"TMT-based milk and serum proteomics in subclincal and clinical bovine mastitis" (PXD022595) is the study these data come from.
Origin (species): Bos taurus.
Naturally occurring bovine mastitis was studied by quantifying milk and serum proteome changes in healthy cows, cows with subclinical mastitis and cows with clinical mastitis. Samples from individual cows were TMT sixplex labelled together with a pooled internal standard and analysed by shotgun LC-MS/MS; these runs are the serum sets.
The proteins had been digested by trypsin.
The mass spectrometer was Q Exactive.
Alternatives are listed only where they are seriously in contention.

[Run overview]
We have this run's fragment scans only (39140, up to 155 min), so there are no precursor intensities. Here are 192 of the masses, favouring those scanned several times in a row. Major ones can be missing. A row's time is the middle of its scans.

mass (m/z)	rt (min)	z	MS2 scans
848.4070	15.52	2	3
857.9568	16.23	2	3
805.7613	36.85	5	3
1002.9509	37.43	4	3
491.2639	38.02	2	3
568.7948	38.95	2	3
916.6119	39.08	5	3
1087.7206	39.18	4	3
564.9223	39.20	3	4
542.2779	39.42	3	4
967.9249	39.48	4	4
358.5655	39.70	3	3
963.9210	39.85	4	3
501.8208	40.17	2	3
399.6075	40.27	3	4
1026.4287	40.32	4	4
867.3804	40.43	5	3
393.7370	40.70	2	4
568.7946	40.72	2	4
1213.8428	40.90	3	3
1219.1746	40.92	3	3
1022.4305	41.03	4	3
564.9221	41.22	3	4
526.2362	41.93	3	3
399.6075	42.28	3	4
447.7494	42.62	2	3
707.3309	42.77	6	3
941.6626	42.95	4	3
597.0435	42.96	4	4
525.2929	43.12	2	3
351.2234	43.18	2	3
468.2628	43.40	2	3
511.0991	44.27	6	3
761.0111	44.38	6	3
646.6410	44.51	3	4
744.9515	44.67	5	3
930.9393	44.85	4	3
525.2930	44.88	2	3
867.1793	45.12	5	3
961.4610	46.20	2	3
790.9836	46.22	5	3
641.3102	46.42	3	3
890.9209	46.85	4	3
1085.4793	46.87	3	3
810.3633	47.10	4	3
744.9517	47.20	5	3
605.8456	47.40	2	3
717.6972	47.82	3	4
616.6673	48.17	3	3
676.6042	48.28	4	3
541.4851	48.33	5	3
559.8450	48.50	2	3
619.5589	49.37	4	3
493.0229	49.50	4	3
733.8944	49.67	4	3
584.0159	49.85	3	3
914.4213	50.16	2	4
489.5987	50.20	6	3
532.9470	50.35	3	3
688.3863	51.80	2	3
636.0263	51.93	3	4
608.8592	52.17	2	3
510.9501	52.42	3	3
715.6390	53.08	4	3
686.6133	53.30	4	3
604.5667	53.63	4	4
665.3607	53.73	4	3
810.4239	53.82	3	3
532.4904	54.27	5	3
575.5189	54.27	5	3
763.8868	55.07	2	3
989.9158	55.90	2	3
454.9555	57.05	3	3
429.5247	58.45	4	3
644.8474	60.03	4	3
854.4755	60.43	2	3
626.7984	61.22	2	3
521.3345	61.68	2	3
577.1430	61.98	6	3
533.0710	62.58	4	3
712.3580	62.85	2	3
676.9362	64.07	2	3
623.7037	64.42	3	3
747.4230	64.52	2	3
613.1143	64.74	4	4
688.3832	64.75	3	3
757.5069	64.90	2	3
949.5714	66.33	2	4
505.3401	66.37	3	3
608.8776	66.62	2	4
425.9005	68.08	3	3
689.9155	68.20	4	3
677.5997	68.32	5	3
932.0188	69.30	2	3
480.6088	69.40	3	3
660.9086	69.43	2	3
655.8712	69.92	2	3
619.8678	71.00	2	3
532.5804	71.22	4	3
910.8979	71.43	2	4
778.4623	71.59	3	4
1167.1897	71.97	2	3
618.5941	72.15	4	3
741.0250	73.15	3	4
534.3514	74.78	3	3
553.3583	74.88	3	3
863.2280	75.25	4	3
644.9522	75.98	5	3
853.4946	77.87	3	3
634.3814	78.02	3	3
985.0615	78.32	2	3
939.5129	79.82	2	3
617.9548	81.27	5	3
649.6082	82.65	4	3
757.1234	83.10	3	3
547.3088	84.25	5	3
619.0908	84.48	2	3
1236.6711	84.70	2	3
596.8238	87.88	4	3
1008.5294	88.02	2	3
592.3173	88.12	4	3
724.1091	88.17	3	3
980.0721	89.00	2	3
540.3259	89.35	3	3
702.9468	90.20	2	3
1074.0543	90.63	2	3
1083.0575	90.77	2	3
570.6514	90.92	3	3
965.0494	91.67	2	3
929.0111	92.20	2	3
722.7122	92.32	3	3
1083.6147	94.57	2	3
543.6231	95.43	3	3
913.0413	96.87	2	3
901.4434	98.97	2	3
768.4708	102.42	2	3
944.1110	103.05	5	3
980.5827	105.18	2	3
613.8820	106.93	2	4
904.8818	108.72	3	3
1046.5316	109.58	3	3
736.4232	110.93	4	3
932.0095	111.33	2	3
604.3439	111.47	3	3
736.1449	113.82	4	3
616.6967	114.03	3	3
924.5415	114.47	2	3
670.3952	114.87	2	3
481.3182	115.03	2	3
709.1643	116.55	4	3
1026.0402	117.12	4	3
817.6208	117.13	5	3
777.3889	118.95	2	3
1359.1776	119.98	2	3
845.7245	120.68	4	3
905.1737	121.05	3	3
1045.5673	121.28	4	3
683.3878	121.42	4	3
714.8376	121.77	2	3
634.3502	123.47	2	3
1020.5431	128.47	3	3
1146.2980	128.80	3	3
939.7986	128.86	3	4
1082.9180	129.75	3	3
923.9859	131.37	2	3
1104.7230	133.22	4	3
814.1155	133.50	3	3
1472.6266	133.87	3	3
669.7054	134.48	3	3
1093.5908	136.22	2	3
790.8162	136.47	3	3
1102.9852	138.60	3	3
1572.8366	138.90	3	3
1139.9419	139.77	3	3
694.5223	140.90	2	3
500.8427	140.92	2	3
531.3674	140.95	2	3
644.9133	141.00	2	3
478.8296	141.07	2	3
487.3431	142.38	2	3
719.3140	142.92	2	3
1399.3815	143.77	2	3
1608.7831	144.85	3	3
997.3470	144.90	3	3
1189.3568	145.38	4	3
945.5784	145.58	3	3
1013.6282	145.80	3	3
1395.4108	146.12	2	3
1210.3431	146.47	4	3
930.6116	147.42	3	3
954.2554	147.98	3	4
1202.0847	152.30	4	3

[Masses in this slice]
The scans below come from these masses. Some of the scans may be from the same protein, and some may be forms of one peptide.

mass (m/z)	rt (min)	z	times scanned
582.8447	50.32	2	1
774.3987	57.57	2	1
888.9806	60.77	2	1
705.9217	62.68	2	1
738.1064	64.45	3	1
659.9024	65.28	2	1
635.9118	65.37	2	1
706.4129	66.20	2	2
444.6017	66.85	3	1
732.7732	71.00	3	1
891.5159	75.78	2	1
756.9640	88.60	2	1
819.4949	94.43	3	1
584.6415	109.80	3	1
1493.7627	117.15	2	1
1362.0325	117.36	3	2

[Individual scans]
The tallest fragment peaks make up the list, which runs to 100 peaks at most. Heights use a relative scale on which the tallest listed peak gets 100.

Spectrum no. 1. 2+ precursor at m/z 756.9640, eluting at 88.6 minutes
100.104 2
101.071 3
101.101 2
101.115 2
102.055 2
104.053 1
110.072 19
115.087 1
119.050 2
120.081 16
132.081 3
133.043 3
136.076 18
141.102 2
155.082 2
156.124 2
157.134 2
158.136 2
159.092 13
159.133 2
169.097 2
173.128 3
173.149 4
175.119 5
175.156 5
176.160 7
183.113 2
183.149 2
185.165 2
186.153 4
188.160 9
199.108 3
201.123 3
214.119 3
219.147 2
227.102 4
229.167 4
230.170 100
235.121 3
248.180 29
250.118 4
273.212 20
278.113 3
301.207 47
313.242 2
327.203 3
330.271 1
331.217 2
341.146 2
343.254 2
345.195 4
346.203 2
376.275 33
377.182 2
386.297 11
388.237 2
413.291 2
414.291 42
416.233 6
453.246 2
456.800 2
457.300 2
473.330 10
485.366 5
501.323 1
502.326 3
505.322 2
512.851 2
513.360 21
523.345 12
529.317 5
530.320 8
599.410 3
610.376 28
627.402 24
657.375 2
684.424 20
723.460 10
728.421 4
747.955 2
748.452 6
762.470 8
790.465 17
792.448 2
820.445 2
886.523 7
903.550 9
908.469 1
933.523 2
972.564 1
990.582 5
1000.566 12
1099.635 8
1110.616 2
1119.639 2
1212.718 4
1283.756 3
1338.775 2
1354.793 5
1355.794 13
Proposed peptide: [TMT6plex]-ALVNYISFK[TMT6plex] (0.99)
From: Alpha-1-antiproteinase (SERPINA1, P34955)
Explained peaks: {"120.081": "immonium F", "136.076": "immonium Y", "173.128": "int IS-28", "183.113": "int IS-18", "201.123": "int IS", "214.119": "int VN", "230.170": "intact tag", "250.118": "int NY-28", "273.212": "a1", "278.113": "int NY", "301.207": "b1", "327.203": "int LVN", "376.275": "y1", "377.182": "int VNY", "386.297": "a2", "414.291": "b2", "485.366": "a3", "513.360": "b3", "523.345": "y2", "599.410": "a4", "610.376": "y3", "627.402": "b4", "723.460": "y4", "747.955": "parent-18(2+)", "748.452": "parent-17(2+)", "762.470": "a5", "790.465": "b5", "886.523": "y5", "903.550": "b6", "972.564": "b7-18", "990.582": "b7", "1000.566": "y6", "1099.635": "y7", "1119.639": "b8-18", "1212.718": "y8"}

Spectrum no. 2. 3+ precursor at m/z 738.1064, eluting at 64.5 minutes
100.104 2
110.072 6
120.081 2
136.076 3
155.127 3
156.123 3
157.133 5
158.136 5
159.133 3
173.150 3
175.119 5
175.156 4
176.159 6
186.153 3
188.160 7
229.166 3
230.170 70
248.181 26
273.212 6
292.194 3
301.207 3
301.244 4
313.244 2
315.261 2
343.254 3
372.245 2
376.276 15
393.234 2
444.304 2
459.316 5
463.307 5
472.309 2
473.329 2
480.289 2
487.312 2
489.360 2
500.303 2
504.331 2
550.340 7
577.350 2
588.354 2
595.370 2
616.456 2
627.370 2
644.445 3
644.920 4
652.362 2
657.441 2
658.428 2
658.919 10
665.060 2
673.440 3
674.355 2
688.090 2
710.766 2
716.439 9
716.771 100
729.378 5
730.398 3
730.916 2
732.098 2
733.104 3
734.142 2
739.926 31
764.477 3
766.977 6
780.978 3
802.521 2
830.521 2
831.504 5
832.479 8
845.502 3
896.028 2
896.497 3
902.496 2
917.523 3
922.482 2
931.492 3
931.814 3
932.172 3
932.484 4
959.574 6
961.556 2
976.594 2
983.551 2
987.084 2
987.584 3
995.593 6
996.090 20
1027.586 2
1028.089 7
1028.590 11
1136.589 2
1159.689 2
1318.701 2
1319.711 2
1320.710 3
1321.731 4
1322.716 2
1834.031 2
Proposed peptide: [TMT6plex]-GK[TMT6plex]WEK[TMT6plex]PFEM[Oxidation]K[TMT6plex] (0.90)
From: Alpha-1-antiproteinase (SERPINA1, P34955)
Explained peaks: {"120.081": "immonium F", "230.170": "intact tag", "376.276": "y1", "459.316": "y2-64", "480.289": "b4(2+)", "588.354": "y3-64", "595.370": "y6-64(2+)", "616.456": "a2", "627.370": "y6(2+)", "644.445": "b2", "652.362": "y3", "658.919": "b5(2+)", "716.771": "parent-64(3+)", "732.098": "parent-18(3+)", "780.978": "b7(2+)", "830.521": "b3", "832.479": "y5-64", "845.502": "b8(2+)", "959.574": "b4"}

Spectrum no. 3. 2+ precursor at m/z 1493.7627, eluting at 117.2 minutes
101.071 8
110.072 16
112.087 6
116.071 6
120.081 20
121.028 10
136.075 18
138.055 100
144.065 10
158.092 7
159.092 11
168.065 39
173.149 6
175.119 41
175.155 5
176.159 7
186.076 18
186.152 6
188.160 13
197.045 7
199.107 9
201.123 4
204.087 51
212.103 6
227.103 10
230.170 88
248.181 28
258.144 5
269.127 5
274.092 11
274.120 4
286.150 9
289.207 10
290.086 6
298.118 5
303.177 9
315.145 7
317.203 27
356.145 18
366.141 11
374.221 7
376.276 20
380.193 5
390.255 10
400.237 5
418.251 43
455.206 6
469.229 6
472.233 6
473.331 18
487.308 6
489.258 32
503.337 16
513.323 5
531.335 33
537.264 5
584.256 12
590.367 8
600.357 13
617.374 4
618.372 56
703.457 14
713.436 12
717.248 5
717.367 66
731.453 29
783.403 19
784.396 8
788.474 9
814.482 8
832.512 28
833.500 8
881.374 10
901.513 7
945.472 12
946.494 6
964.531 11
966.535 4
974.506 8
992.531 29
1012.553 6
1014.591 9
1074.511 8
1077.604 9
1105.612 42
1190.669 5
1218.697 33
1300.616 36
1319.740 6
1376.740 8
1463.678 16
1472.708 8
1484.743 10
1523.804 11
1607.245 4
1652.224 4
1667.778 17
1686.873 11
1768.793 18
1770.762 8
Proposed peptide: [TMT6plex]-STLSLTC[Carbamidomethyl]LITGFYPEEIDVEWQR (0.99)
From: Ig-like domain-containing protein (A0A3Q1LPG0)
Explained peaks: {"101.071": "immonium Q", "112.087": "immonium R-17", "120.081": "immonium F", "136.075": "immonium Y", "158.092": "y1-17", "159.092": "immonium W", "175.119": "y1", "199.107": "int PE-28", "201.123": "int LS", "227.103": "int PE", "230.170": "intact tag", "274.120": "int C[Carbamidomethyl]L", "286.150": "y2-17", "289.207": "a1", "303.177": "y2", "315.145": "int WQ", "317.203": "b1", "356.145": "int PEE", "390.255": "a2", "400.237": "b2-18", "418.251": "b2", "469.229": "int PEEI", "472.233": "y3-17", "489.258": "y3", "503.337": "a3", "513.323": "b3-18", "531.335": "b3", "584.256": "int PEEID", "590.367": "a4", "600.357": "b4-18", "618.372": "b4", "703.457": "a5", "713.436": "b5-18", "717.367": "y5", "731.453": "b5", "814.482": "b6-18", "832.512": "b6", "945.472": "y7", "964.531": "a7", "974.506": "b7-18", "992.531": "b7", "1074.511": "y8", "1105.612": "b8", "1218.697": "b9", "1300.616": "y10", "1319.740": "b10", "1463.678": "y11", "1484.743": "parent-18(2+)", "1667.778": "y13", "1686.873": "b13", "1768.793": "y14"}

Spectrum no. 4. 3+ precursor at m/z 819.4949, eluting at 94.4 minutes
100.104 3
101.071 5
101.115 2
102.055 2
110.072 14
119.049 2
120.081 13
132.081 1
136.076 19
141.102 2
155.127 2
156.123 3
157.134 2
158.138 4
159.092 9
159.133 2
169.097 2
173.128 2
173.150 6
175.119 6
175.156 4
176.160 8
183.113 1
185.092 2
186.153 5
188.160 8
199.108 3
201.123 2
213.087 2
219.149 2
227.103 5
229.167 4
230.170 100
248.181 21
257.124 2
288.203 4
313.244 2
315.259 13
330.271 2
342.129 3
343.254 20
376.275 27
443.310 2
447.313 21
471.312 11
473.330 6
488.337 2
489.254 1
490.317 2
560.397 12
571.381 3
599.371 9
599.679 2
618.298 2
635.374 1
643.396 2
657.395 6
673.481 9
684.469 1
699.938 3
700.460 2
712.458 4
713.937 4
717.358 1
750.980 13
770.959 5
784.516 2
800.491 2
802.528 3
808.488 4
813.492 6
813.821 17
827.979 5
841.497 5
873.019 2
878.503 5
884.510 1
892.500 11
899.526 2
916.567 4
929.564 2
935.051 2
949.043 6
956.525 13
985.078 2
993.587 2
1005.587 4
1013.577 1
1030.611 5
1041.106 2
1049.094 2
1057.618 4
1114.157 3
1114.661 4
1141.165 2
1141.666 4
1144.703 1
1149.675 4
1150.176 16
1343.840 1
Proposed peptide: [TMT6plex]-LQQLEDK[TMT6plex]LNNELLAK[TMT6plex] (0.99)
From: Alpha-1-antiproteinase (SERPINA1, P34955)
Explained peaks: {"101.071": "immonium Q", "102.055": "immonium E", "230.170": "intact tag", "257.124": "int QQ", "315.259": "a1", "343.254": "b1", "376.275": "y1", "447.313": "y2", "471.312": "b2", "560.397": "y3", "571.381": "a3", "599.371": "b3", "657.395": "b7(2+)", "673.481": "y4", "712.458": "b4", "713.937": "b8(2+)", "750.980": "y9(2+)", "770.959": "b9(2+)", "784.516": "y5-18", "802.528": "y5", "808.488": "y10(2+)", "813.492": "parent-18(3+)", "813.821": "parent-17(3+)", "827.979": "b10(2+)", "841.497": "b5", "873.019": "y11(2+)", "892.500": "b11(2+)", "916.567": "y6", "929.564": "y12(2+)", "949.043": "b12(2+)", "956.525": "b6", "985.078": "y13-17(2+)", "993.587": "y13(2+)", "1005.587": "b13(2+)", "1013.577": "y7-17", "1030.611": "y7", "1041.106": "b14(2+)", "1049.094": "y14-17(2+)", "1057.618": "y14(2+)"}

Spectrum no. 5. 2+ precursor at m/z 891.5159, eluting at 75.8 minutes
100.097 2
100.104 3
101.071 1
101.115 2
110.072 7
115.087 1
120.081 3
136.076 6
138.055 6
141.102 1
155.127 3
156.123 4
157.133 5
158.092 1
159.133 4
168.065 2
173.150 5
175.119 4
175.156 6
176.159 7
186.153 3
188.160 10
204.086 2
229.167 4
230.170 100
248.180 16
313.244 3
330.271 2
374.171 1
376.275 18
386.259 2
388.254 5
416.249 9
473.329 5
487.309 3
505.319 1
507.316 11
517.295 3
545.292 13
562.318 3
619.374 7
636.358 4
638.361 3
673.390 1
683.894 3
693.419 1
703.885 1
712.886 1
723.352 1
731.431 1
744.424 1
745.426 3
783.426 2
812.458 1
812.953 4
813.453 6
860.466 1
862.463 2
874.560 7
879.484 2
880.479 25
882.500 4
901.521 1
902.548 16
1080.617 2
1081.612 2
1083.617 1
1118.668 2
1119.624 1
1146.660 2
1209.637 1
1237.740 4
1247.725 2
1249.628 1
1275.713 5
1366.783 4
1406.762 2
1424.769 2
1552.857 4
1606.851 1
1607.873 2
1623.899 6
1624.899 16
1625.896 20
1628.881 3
Proposed peptide: [TMT6plex]-WEK[TMT6plex]PFEMK[TMT6plex] (0.99)
From: Alpha-1-antiproteinase (SERPINA1, P34955)
Explained peaks: {"120.081": "immonium F", "230.170": "intact tag", "374.171": "int PFE", "376.275": "y1", "388.254": "a1", "416.249": "b1", "507.316": "y2", "517.295": "a2", "545.292": "b2", "619.374": "y6(2+)", "636.358": "y3", "638.361": "b6(2+)", "683.894": "y7(2+)", "703.885": "b7(2+)", "731.431": "int EK[TMT6plex]PF", "783.426": "y4", "862.463": "y5-18", "874.560": "a3", "880.479": "y5", "902.548": "b3", "1146.660": "b5", "1237.740": "y6", "1247.725": "a6", "1275.713": "b6", "1366.783": "y7", "1406.762": "b7"}

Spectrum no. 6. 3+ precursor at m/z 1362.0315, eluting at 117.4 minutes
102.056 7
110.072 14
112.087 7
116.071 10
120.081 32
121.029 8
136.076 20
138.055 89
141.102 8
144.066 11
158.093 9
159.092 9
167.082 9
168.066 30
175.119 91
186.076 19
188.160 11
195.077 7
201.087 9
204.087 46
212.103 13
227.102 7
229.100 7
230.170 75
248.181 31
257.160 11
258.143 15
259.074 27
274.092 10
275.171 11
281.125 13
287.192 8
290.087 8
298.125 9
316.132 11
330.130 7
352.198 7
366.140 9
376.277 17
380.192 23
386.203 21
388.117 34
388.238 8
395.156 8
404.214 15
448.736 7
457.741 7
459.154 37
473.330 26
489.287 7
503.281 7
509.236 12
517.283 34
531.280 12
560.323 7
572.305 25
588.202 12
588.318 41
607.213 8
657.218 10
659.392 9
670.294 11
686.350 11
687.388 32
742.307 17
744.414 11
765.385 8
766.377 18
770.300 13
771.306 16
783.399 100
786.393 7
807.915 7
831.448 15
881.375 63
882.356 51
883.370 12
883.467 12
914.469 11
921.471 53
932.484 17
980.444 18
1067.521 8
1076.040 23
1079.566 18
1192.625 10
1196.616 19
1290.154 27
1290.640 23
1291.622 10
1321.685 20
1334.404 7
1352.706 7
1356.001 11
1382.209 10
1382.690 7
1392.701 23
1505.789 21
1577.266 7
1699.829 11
Proposed peptide: [TMT6plex]-GTEAVGSTFLEAIPMSLPPDVEFNRPFLC[Carbamidomethyl]ILYDR (0.99)
From: Alpha-1-antiproteinase (SERPINA1, P34955)
Explained peaks: {"102.056": "immonium E", "112.087": "immonium R-17", "120.081": "immonium F", "136.076": "immonium Y", "158.093": "y1-17", "175.119": "y1", "230.170": "intact tag", "287.192": "b1", "298.125": "int PMS-18", "316.132": "int PMS", "388.238": "b2", "489.287": "a3", "517.283": "b3", "560.323": "a4", "588.318": "b4", "659.392": "a5", "687.388": "b5", "744.414": "b6", "831.448": "b7", "914.469": "b8-18", "921.471": "y14(2+)", "932.484": "b8", "1067.521": "y17-17(2+)", "1076.040": "y17(2+)", "1079.566": "b9", "1192.625": "b10", "1196.616": "y9", "1290.154": "y21(2+)", "1321.685": "b11", "1352.706": "y10", "1356.001": "parent-18(3+)", "1382.209": "y23(2+)", "1392.701": "b12", "1505.789": "b13"}

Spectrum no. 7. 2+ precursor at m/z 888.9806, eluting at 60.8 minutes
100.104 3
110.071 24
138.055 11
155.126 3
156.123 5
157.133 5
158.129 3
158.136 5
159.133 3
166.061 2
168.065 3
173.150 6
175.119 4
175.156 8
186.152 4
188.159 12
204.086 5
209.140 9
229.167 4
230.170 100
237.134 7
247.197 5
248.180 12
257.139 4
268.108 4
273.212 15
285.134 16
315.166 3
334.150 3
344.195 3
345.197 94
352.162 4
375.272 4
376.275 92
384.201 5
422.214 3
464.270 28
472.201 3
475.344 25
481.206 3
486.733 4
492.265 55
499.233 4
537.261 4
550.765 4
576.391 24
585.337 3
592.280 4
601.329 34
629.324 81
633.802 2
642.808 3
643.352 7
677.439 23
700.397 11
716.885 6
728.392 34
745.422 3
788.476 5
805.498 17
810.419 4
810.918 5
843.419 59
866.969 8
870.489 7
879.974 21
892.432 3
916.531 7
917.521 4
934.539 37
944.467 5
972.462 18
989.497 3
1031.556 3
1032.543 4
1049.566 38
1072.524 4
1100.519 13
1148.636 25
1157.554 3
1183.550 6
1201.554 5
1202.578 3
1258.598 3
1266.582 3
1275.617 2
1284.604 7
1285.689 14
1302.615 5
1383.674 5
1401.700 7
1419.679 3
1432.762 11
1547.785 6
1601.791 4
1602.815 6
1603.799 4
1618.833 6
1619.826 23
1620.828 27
Proposed peptide: [TMT6plex]-DFHVDEQTTVK[TMT6plex] (0.99)
From: Alpha-1-antiproteinase (SERPINA1, P34955)
Explained peaks: {"110.071": "immonium H", "209.140": "int HV-28", "230.170": "intact tag", "237.134": "int HV", "257.139": "int FH-28", "285.134": "int FH", "345.197": "b1", "352.162": "int HVD", "376.275": "y1", "384.201": "int FHV", "422.214": "b5(2+)", "464.270": "a2", "472.201": "int VDEQ", "475.344": "y2", "481.206": "int HVDE", "486.733": "b6(2+)", "492.265": "b2", "499.233": "int FHVD", "550.765": "b7(2+)", "576.391": "y3", "592.280": "b8-18(2+)", "601.329": "a3", "629.324": "b3", "642.808": "b9-18(2+)", "643.352": "y9(2+)", "677.439": "y4", "700.397": "a4", "716.885": "y10(2+)", "728.392": "b4", "788.476": "y5-17", "805.498": "y5", "843.419": "b5", "879.974": "parent-18(2+)", "916.531": "y6-18", "917.521": "y6-17", "934.539": "y6", "944.467": "a6", "972.462": "b6", "1031.556": "y7-18", "1032.543": "y7-17", "1049.566": "y7", "1072.524": "a7", "1100.519": "b7", "1148.636": "y8", "1183.550": "b8-18", "1284.604": "b9-18", "1285.689": "y9", "1302.615": "b9", "1383.674": "b10-18", "1432.762": "y10"}

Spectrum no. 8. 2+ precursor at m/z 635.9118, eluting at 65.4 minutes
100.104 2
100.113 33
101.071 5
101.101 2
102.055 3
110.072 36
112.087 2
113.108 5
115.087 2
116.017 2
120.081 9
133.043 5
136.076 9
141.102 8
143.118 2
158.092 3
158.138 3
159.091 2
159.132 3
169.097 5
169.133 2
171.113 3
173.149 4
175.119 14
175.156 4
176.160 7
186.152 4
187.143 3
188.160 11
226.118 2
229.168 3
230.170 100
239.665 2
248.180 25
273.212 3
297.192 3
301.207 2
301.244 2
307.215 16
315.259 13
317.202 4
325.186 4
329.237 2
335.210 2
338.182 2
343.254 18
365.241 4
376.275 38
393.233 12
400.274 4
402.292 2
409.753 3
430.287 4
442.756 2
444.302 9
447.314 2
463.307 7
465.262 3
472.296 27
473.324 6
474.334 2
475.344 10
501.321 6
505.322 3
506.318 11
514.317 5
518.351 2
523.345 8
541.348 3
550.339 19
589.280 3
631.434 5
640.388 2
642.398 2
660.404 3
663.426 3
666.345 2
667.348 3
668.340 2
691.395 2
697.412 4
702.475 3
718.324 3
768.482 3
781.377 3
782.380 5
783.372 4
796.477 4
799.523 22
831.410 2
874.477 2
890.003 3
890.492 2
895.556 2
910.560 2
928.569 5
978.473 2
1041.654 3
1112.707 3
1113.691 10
Proposed peptide: [TMT6plex]-LEPAGVVK[TMT6plex] (0.99)
From: Coagulation factor XII (F12, P98140)
Explained peaks: {"102.055": "immonium E", "226.118": "int PAG", "230.170": "intact tag", "315.259": "a1", "325.186": "int PAGV", "343.254": "b1", "376.275": "y1", "444.302": "a2", "472.296": "b2", "475.344": "y2", "631.434": "y4", "640.388": "b4", "697.412": "b5", "702.475": "y5", "768.482": "a6", "796.477": "b6", "799.523": "y6", "910.560": "y7-18", "928.569": "y7"}
Further peaks fit a co-eluting peptide: [TMT6plex]-YIC[Carbamidomethyl]DNQDTISSK[TMT6plex]/3 at m/z 634.66, with y2 463.307, b2 506.318, y3 550.339, y4 663.426, b3 666.345, b4 781.377

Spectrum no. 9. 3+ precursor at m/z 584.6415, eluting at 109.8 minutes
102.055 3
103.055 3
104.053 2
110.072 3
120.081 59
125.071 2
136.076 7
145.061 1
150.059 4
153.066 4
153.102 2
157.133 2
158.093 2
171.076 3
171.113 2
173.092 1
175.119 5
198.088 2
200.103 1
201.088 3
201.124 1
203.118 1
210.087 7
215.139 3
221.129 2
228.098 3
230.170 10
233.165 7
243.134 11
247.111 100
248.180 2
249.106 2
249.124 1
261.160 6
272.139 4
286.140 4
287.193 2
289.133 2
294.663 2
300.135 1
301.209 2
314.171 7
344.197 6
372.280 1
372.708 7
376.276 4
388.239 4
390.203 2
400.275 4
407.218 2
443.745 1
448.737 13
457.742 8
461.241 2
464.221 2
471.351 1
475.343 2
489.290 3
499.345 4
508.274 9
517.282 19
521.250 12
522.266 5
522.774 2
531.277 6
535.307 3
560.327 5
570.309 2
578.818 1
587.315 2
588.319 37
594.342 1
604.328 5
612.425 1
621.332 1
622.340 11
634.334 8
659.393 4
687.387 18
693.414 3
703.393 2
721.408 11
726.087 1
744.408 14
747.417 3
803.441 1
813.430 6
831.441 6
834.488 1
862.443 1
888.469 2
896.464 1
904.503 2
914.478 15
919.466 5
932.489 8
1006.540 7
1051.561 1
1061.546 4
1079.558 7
Relative to scan 6, the neutral mass is about 2332.17 Da lighter. Recurring here: that scan's b2, b3, b4, b5, b6, b7, b8 and b9.
Proposed peptide: [TMT6plex]-GTEAVGSTFLEAIPM (0.99)
From: Alpha-1-antiproteinase (SERPINA1, P34955)
Explained peaks: {"102.055": "immonium E", "104.053": "immonium M", "120.081": "immonium F", "145.061": "int GS", "150.059": "y1", "171.113": "int AV", "173.092": "int EA-28", "201.088": "int EA", "215.139": "int LE-28", "221.129": "int TF-28", "230.170": "intact tag", "233.165": "int FL-28", "243.134": "int LE", "247.111": "y2", "249.124": "int TF", "261.160": "int FL", "287.193": "b1", "314.171": "int LEA", "388.239": "b2", "390.203": "int FLE", "461.241": "int FLEA", "489.290": "a3", "517.282": "b3", "560.327": "a4", "570.309": "b4-18", "588.319": "b4", "659.393": "a5", "687.387": "b5", "744.408": "b6", "803.441": "a7", "813.430": "b7-18", "831.441": "b7", "914.478": "b8-18", "932.489": "b8", "1051.561": "a9", "1061.546": "b9-18", "1079.558": "b9"}

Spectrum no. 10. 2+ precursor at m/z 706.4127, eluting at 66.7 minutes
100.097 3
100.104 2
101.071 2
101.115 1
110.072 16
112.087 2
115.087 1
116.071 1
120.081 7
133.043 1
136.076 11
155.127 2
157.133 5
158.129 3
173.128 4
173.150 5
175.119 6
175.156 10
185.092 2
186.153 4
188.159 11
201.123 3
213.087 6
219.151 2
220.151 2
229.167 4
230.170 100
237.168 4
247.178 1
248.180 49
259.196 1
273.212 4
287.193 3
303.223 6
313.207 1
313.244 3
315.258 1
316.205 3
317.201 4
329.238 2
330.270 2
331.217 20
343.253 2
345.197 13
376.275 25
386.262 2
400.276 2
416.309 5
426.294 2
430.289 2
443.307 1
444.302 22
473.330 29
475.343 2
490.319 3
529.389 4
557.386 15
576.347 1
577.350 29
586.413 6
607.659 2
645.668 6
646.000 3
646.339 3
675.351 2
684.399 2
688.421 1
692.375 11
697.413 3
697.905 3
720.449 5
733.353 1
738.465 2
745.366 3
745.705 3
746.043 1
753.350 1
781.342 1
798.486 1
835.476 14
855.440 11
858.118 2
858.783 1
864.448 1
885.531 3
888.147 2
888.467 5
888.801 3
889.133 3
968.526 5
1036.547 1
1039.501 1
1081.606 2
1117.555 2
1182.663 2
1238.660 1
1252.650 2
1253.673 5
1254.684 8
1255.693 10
Proposed peptide: [TMT6plex]-TLIYN[Deamidated]SNK[TMT6plex] (0.99)
From: Ig-like domain-containing protein (A0A3Q1LXG6)
Explained peaks: {"136.076": "immonium Y", "230.170": "intact tag", "303.223": "a1", "331.217": "b1", "376.275": "y1", "416.309": "a2", "426.294": "b2-18", "444.302": "b2", "490.319": "y2", "529.389": "a3", "557.386": "b3", "577.350": "y3", "675.351": "y4-17", "692.375": "y4", "697.413": "parent-18(2+)", "697.905": "parent-17(2+)", "720.449": "b4", "835.476": "b5", "855.440": "y5", "968.526": "y6", "1036.547": "b7", "1081.606": "y7"}

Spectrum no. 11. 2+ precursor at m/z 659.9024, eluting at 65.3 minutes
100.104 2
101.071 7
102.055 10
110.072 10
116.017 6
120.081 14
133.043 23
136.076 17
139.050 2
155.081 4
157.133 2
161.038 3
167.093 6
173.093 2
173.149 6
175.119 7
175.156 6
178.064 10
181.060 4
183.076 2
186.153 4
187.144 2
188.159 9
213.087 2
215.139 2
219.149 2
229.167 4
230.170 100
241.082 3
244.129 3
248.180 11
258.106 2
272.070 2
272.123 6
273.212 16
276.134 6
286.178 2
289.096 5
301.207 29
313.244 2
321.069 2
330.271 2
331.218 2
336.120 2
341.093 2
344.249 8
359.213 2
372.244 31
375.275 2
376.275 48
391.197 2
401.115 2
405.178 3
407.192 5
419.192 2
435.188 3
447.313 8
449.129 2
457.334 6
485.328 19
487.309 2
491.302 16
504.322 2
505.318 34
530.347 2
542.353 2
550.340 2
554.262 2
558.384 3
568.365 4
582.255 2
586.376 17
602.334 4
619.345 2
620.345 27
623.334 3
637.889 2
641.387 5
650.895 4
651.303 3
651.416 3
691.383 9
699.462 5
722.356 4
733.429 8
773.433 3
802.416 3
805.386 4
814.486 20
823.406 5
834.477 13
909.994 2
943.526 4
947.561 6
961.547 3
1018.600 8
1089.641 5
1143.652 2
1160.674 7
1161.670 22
Proposed peptide: [TMT6plex]-AALTIDEK[TMT6plex] (0.99)
From: Alpha-1-antiproteinase (SERPINA1, P34955)
Explained peaks: {"102.055": "immonium E", "187.144": "int LT-28", "215.139": "int LT", "230.170": "intact tag", "273.212": "a1", "286.178": "int ALT", "301.207": "b1", "344.249": "a2", "372.244": "b2", "376.275": "y1", "457.334": "a3", "485.328": "b3", "487.309": "y2-18", "505.318": "y2", "558.384": "a4", "568.365": "b4-18", "586.376": "b4", "602.334": "y3-18", "620.345": "y3", "650.895": "parent-18(2+)", "699.462": "b5", "733.429": "y4", "814.486": "b6", "834.477": "y5", "943.526": "b7", "947.561": "y6", "1018.600": "y7"}

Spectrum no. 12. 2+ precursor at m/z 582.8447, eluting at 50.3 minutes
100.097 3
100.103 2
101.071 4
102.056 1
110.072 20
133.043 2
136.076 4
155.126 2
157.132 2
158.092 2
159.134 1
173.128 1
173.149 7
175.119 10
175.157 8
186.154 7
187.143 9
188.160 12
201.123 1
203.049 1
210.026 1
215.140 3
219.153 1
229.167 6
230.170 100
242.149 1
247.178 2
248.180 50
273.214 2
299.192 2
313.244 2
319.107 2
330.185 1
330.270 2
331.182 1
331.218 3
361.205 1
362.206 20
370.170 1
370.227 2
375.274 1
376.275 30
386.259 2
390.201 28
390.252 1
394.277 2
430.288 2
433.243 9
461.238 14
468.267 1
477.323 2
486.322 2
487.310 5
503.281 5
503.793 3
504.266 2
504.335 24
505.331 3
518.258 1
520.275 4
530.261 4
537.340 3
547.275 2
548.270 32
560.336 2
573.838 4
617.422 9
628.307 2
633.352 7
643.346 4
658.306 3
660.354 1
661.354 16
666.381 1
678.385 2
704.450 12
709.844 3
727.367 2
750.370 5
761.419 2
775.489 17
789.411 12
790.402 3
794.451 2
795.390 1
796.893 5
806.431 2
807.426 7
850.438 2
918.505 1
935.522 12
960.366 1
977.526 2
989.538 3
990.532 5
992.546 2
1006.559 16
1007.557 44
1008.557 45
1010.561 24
Proposed peptide: no reliable match

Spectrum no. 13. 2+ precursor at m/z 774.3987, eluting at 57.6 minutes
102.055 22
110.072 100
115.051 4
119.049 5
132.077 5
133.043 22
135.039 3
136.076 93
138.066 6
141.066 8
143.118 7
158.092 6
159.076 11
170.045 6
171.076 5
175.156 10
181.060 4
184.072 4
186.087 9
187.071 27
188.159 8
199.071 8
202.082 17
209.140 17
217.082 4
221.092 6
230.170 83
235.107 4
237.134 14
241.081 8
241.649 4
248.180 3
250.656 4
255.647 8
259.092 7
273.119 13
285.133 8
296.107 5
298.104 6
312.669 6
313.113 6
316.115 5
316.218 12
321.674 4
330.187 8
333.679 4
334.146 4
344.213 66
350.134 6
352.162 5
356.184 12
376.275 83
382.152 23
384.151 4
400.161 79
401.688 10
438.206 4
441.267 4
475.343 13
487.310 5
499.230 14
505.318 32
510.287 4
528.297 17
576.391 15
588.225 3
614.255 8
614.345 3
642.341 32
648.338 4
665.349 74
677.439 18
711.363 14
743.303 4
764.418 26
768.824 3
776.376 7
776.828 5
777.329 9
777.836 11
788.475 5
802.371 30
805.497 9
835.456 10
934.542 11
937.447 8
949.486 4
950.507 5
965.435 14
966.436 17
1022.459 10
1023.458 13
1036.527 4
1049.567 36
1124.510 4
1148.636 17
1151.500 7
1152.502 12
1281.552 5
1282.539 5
Against scan 7, this peptide measures about 229.16 Da lighter. Recurring here: that scan's y1, y2, y3, y4, y5, y6, y7 and y8. Moved by the same mass: that scan's b3 to 400.161, b4 to 499.230, b5 to 614.255, b6 to 743.303.
Proposed peptide: DFHVDEQTTVK[TMT6plex] (0.99)
From: Alpha-1-antiproteinase (SERPINA1, P34955)
Explained peaks: {"102.055": "immonium E", "110.072": "immonium H", "230.170": "intact tag", "235.107": "a2", "352.162": "int HVD", "376.275": "y1", "382.152": "b3-18", "400.161": "b3", "475.343": "y2", "499.230": "b4", "576.391": "y3", "614.255": "b5", "677.439": "y4", "743.303": "b6", "788.475": "y5-17", "805.497": "y5", "934.542": "y6", "1049.567": "y7", "1148.636": "y8"}

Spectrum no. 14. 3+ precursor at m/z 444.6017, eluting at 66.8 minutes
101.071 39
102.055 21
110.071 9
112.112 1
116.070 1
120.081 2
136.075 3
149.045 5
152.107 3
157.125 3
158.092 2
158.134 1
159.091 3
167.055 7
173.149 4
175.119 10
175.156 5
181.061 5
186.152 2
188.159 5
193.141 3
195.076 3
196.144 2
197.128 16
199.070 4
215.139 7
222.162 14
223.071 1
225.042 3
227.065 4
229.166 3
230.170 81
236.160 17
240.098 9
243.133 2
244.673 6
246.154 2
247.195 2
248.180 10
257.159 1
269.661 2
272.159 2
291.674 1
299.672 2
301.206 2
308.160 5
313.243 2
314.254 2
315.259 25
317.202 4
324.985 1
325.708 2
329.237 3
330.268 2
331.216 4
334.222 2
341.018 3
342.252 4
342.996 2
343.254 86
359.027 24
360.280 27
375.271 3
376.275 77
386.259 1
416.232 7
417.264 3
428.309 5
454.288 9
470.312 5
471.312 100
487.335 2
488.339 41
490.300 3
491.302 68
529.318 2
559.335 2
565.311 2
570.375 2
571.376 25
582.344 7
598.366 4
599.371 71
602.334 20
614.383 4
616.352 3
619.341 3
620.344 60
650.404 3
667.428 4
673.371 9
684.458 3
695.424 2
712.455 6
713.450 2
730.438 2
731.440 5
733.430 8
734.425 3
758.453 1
Compared with scan 4, this peptide measures about 1124.68 Da lighter. The peaks in common include that scan's b1, b2, b3, b4 and y1. Shifted by that mass, divided by the ion's charge: that scan's y10(2+) to 246.154 (y2(2+) here).
Proposed peptide: [TMT6plex]-LQQLEDK[TMT6plex] (0.99)
From: Alpha-1-antiproteinase (SERPINA1, P34955)
Explained peaks: {"101.071": "immonium Q", "102.055": "immonium E", "215.139": "int LE-28", "230.170": "intact tag", "243.133": "int LE", "246.154": "y2(2+)", "315.259": "a1", "343.254": "b1", "376.275": "y1", "454.288": "b2-17", "471.312": "b2", "491.302": "y2", "571.376": "a3", "582.344": "b3-17", "599.371": "b3", "602.334": "y3-18", "620.344": "y3", "684.458": "a4", "695.424": "b4-17", "712.455": "b4", "733.430": "y4"}

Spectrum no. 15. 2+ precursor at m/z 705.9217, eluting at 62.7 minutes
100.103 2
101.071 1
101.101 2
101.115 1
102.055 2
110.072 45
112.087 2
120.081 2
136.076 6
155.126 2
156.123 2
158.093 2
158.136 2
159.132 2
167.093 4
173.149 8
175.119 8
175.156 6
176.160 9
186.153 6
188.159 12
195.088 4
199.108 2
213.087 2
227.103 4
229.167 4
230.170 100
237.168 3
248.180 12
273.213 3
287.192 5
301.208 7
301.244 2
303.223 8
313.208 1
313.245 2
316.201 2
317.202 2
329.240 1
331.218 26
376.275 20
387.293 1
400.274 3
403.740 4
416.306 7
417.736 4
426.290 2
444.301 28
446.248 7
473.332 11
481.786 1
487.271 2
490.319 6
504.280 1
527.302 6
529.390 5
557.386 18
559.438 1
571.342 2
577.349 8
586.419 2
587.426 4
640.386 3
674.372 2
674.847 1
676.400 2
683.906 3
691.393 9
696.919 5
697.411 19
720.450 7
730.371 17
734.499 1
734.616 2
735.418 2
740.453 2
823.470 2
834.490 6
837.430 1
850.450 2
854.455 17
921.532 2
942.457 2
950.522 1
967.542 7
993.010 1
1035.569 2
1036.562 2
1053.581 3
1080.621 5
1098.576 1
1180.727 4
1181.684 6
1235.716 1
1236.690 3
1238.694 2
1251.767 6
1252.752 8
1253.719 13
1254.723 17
Against scan 10, this peptide measures about 0.98 Da lighter. Recurring here: scan 10's b1, b2, b3, b4, y1, y2 and y3. Moved by the same mass: that scan's b5 to 834.490, b7 to 1035.569, y4 to 691.393, y5 to 854.455, y6 to 967.542.
Proposed peptide: [TMT6plex]-TLIYNSNK[TMT6plex] (0.75) or [TMT6plex]-TIIYNNSK[TMT6plex] (0.25)
From: Ig-like domain-containing protein (A0A3Q1LXG6), if the peptide is right
Explained peaks for the first candidate: {"136.076": "immonium Y", "230.170": "intact tag", "303.223": "a1", "331.218": "b1", "376.275": "y1", "416.306": "a2", "426.290": "b2-18", "444.301": "b2", "490.319": "y2", "504.280": "int LIYN", "529.390": "a3", "557.386": "b3", "577.349": "y3", "674.372": "y4-17", "691.393": "y4", "696.919": "parent-18(2+)", "697.411": "parent-17(2+)", "720.450": "b4", "834.490": "b5", "837.430": "y5-17", "854.455": "y5", "921.532": "b6", "950.522": "y6-17", "967.542": "y6", "1035.569": "b7", "1080.621": "y7"}

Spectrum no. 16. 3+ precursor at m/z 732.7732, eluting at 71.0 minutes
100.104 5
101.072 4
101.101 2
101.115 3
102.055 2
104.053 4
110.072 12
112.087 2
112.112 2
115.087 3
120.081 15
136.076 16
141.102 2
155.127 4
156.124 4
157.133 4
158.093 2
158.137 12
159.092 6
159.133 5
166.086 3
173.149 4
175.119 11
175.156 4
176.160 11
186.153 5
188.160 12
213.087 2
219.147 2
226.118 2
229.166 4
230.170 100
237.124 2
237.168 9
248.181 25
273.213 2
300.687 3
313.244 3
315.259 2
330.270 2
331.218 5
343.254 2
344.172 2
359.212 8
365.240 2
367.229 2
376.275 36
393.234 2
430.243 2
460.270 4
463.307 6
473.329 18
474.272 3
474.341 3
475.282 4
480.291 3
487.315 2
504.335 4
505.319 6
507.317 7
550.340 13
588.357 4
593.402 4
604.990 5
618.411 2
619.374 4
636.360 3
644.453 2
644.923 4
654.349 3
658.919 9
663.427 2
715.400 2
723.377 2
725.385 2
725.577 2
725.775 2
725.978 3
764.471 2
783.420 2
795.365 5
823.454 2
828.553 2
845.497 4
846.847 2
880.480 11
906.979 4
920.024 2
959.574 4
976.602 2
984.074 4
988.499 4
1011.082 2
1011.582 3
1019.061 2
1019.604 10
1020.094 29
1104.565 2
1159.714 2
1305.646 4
Against scan 2, this peptide measures about 16.00 Da lighter. The peaks in common include scan 2's b2, b4, b4(2+), b5(2+), b8(2+) and y1. Shifted by that mass, divided by the ion's charge: that scan's y3 to 636.360, y6(2+) to 619.374.
Proposed peptide: [TMT6plex]-GK[TMT6plex]WEK[TMT6plex]PFEMK[TMT6plex] (0.99)
From: Alpha-1-antiproteinase (SERPINA1, P34955)
Explained peaks: {"102.055": "immonium E", "104.053": "immonium M", "120.081": "immonium F", "159.092": "immonium W", "230.170": "intact tag", "376.275": "y1", "480.291": "b4(2+)", "507.317": "y2", "619.374": "y6(2+)", "636.360": "y3", "644.453": "b2", "658.919": "b5(2+)", "783.420": "y4", "845.497": "b8(2+)", "880.480": "y5", "959.574": "b4"}

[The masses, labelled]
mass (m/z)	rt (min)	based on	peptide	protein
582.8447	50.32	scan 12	unassigned	-
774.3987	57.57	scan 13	DFHVDEQTTVK[TMT6plex]	SERPINA1
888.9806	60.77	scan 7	[TMT6plex]-DFHVDEQTTVK[TMT6plex]	SERPINA1
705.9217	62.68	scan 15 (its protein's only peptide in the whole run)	[TMT6plex]-TLIYNSNK[TMT6plex] (uncertain)	Ig-like domain-containing protein (A0A3Q1LXG6), if the peptide is right (rests on one peptide)
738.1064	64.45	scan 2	[TMT6plex]-GK[TMT6plex]WEK[TMT6plex]PFEM[Oxidation]K[TMT6plex]	SERPINA1
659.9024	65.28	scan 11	[TMT6plex]-AALTIDEK[TMT6plex]	SERPINA1
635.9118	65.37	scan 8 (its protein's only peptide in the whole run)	[TMT6plex]-LEPAGVVK[TMT6plex]	F12 (rests on one peptide)
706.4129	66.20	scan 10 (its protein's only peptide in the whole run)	[TMT6plex]-TLIYN[Deamidated]SNK[TMT6plex]	Ig-like domain-containing protein (A0A3Q1LXG6) (rests on one peptide)
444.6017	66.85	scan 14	[TMT6plex]-LQQLEDK[TMT6plex]	SERPINA1
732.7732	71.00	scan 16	[TMT6plex]-GK[TMT6plex]WEK[TMT6plex]PFEMK[TMT6plex]	SERPINA1
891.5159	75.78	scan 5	[TMT6plex]-WEK[TMT6plex]PFEMK[TMT6plex]	SERPINA1
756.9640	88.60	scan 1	[TMT6plex]-ALVNYISFK[TMT6plex]	SERPINA1
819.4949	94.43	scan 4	[TMT6plex]-LQQLEDK[TMT6plex]LNNELLAK[TMT6plex]	SERPINA1
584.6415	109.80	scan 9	[TMT6plex]-GTEAVGSTFLEAIPM	SERPINA1
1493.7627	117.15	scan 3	[TMT6plex]-STLSLTC[Carbamidomethyl]LITGFYPEEIDVEWQR	Ig-like domain-containing protein (A0A3Q1LPG0)
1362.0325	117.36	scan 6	[TMT6plex]-GTEAVGSTFLEAIPMSLPPDVEFNRPFLC[Carbamidomethyl]ILYDR	SERPINA1

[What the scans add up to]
- Scans 1, 2, 4, 5, 6, 7, 9, 11, 13, 14 and 16: 9 peptides of Alpha-1-antiproteinase (SERPINA1, P34955). These scans cover residues 205-223, 229-239, 282-296 and 358-399 of its 416 residues.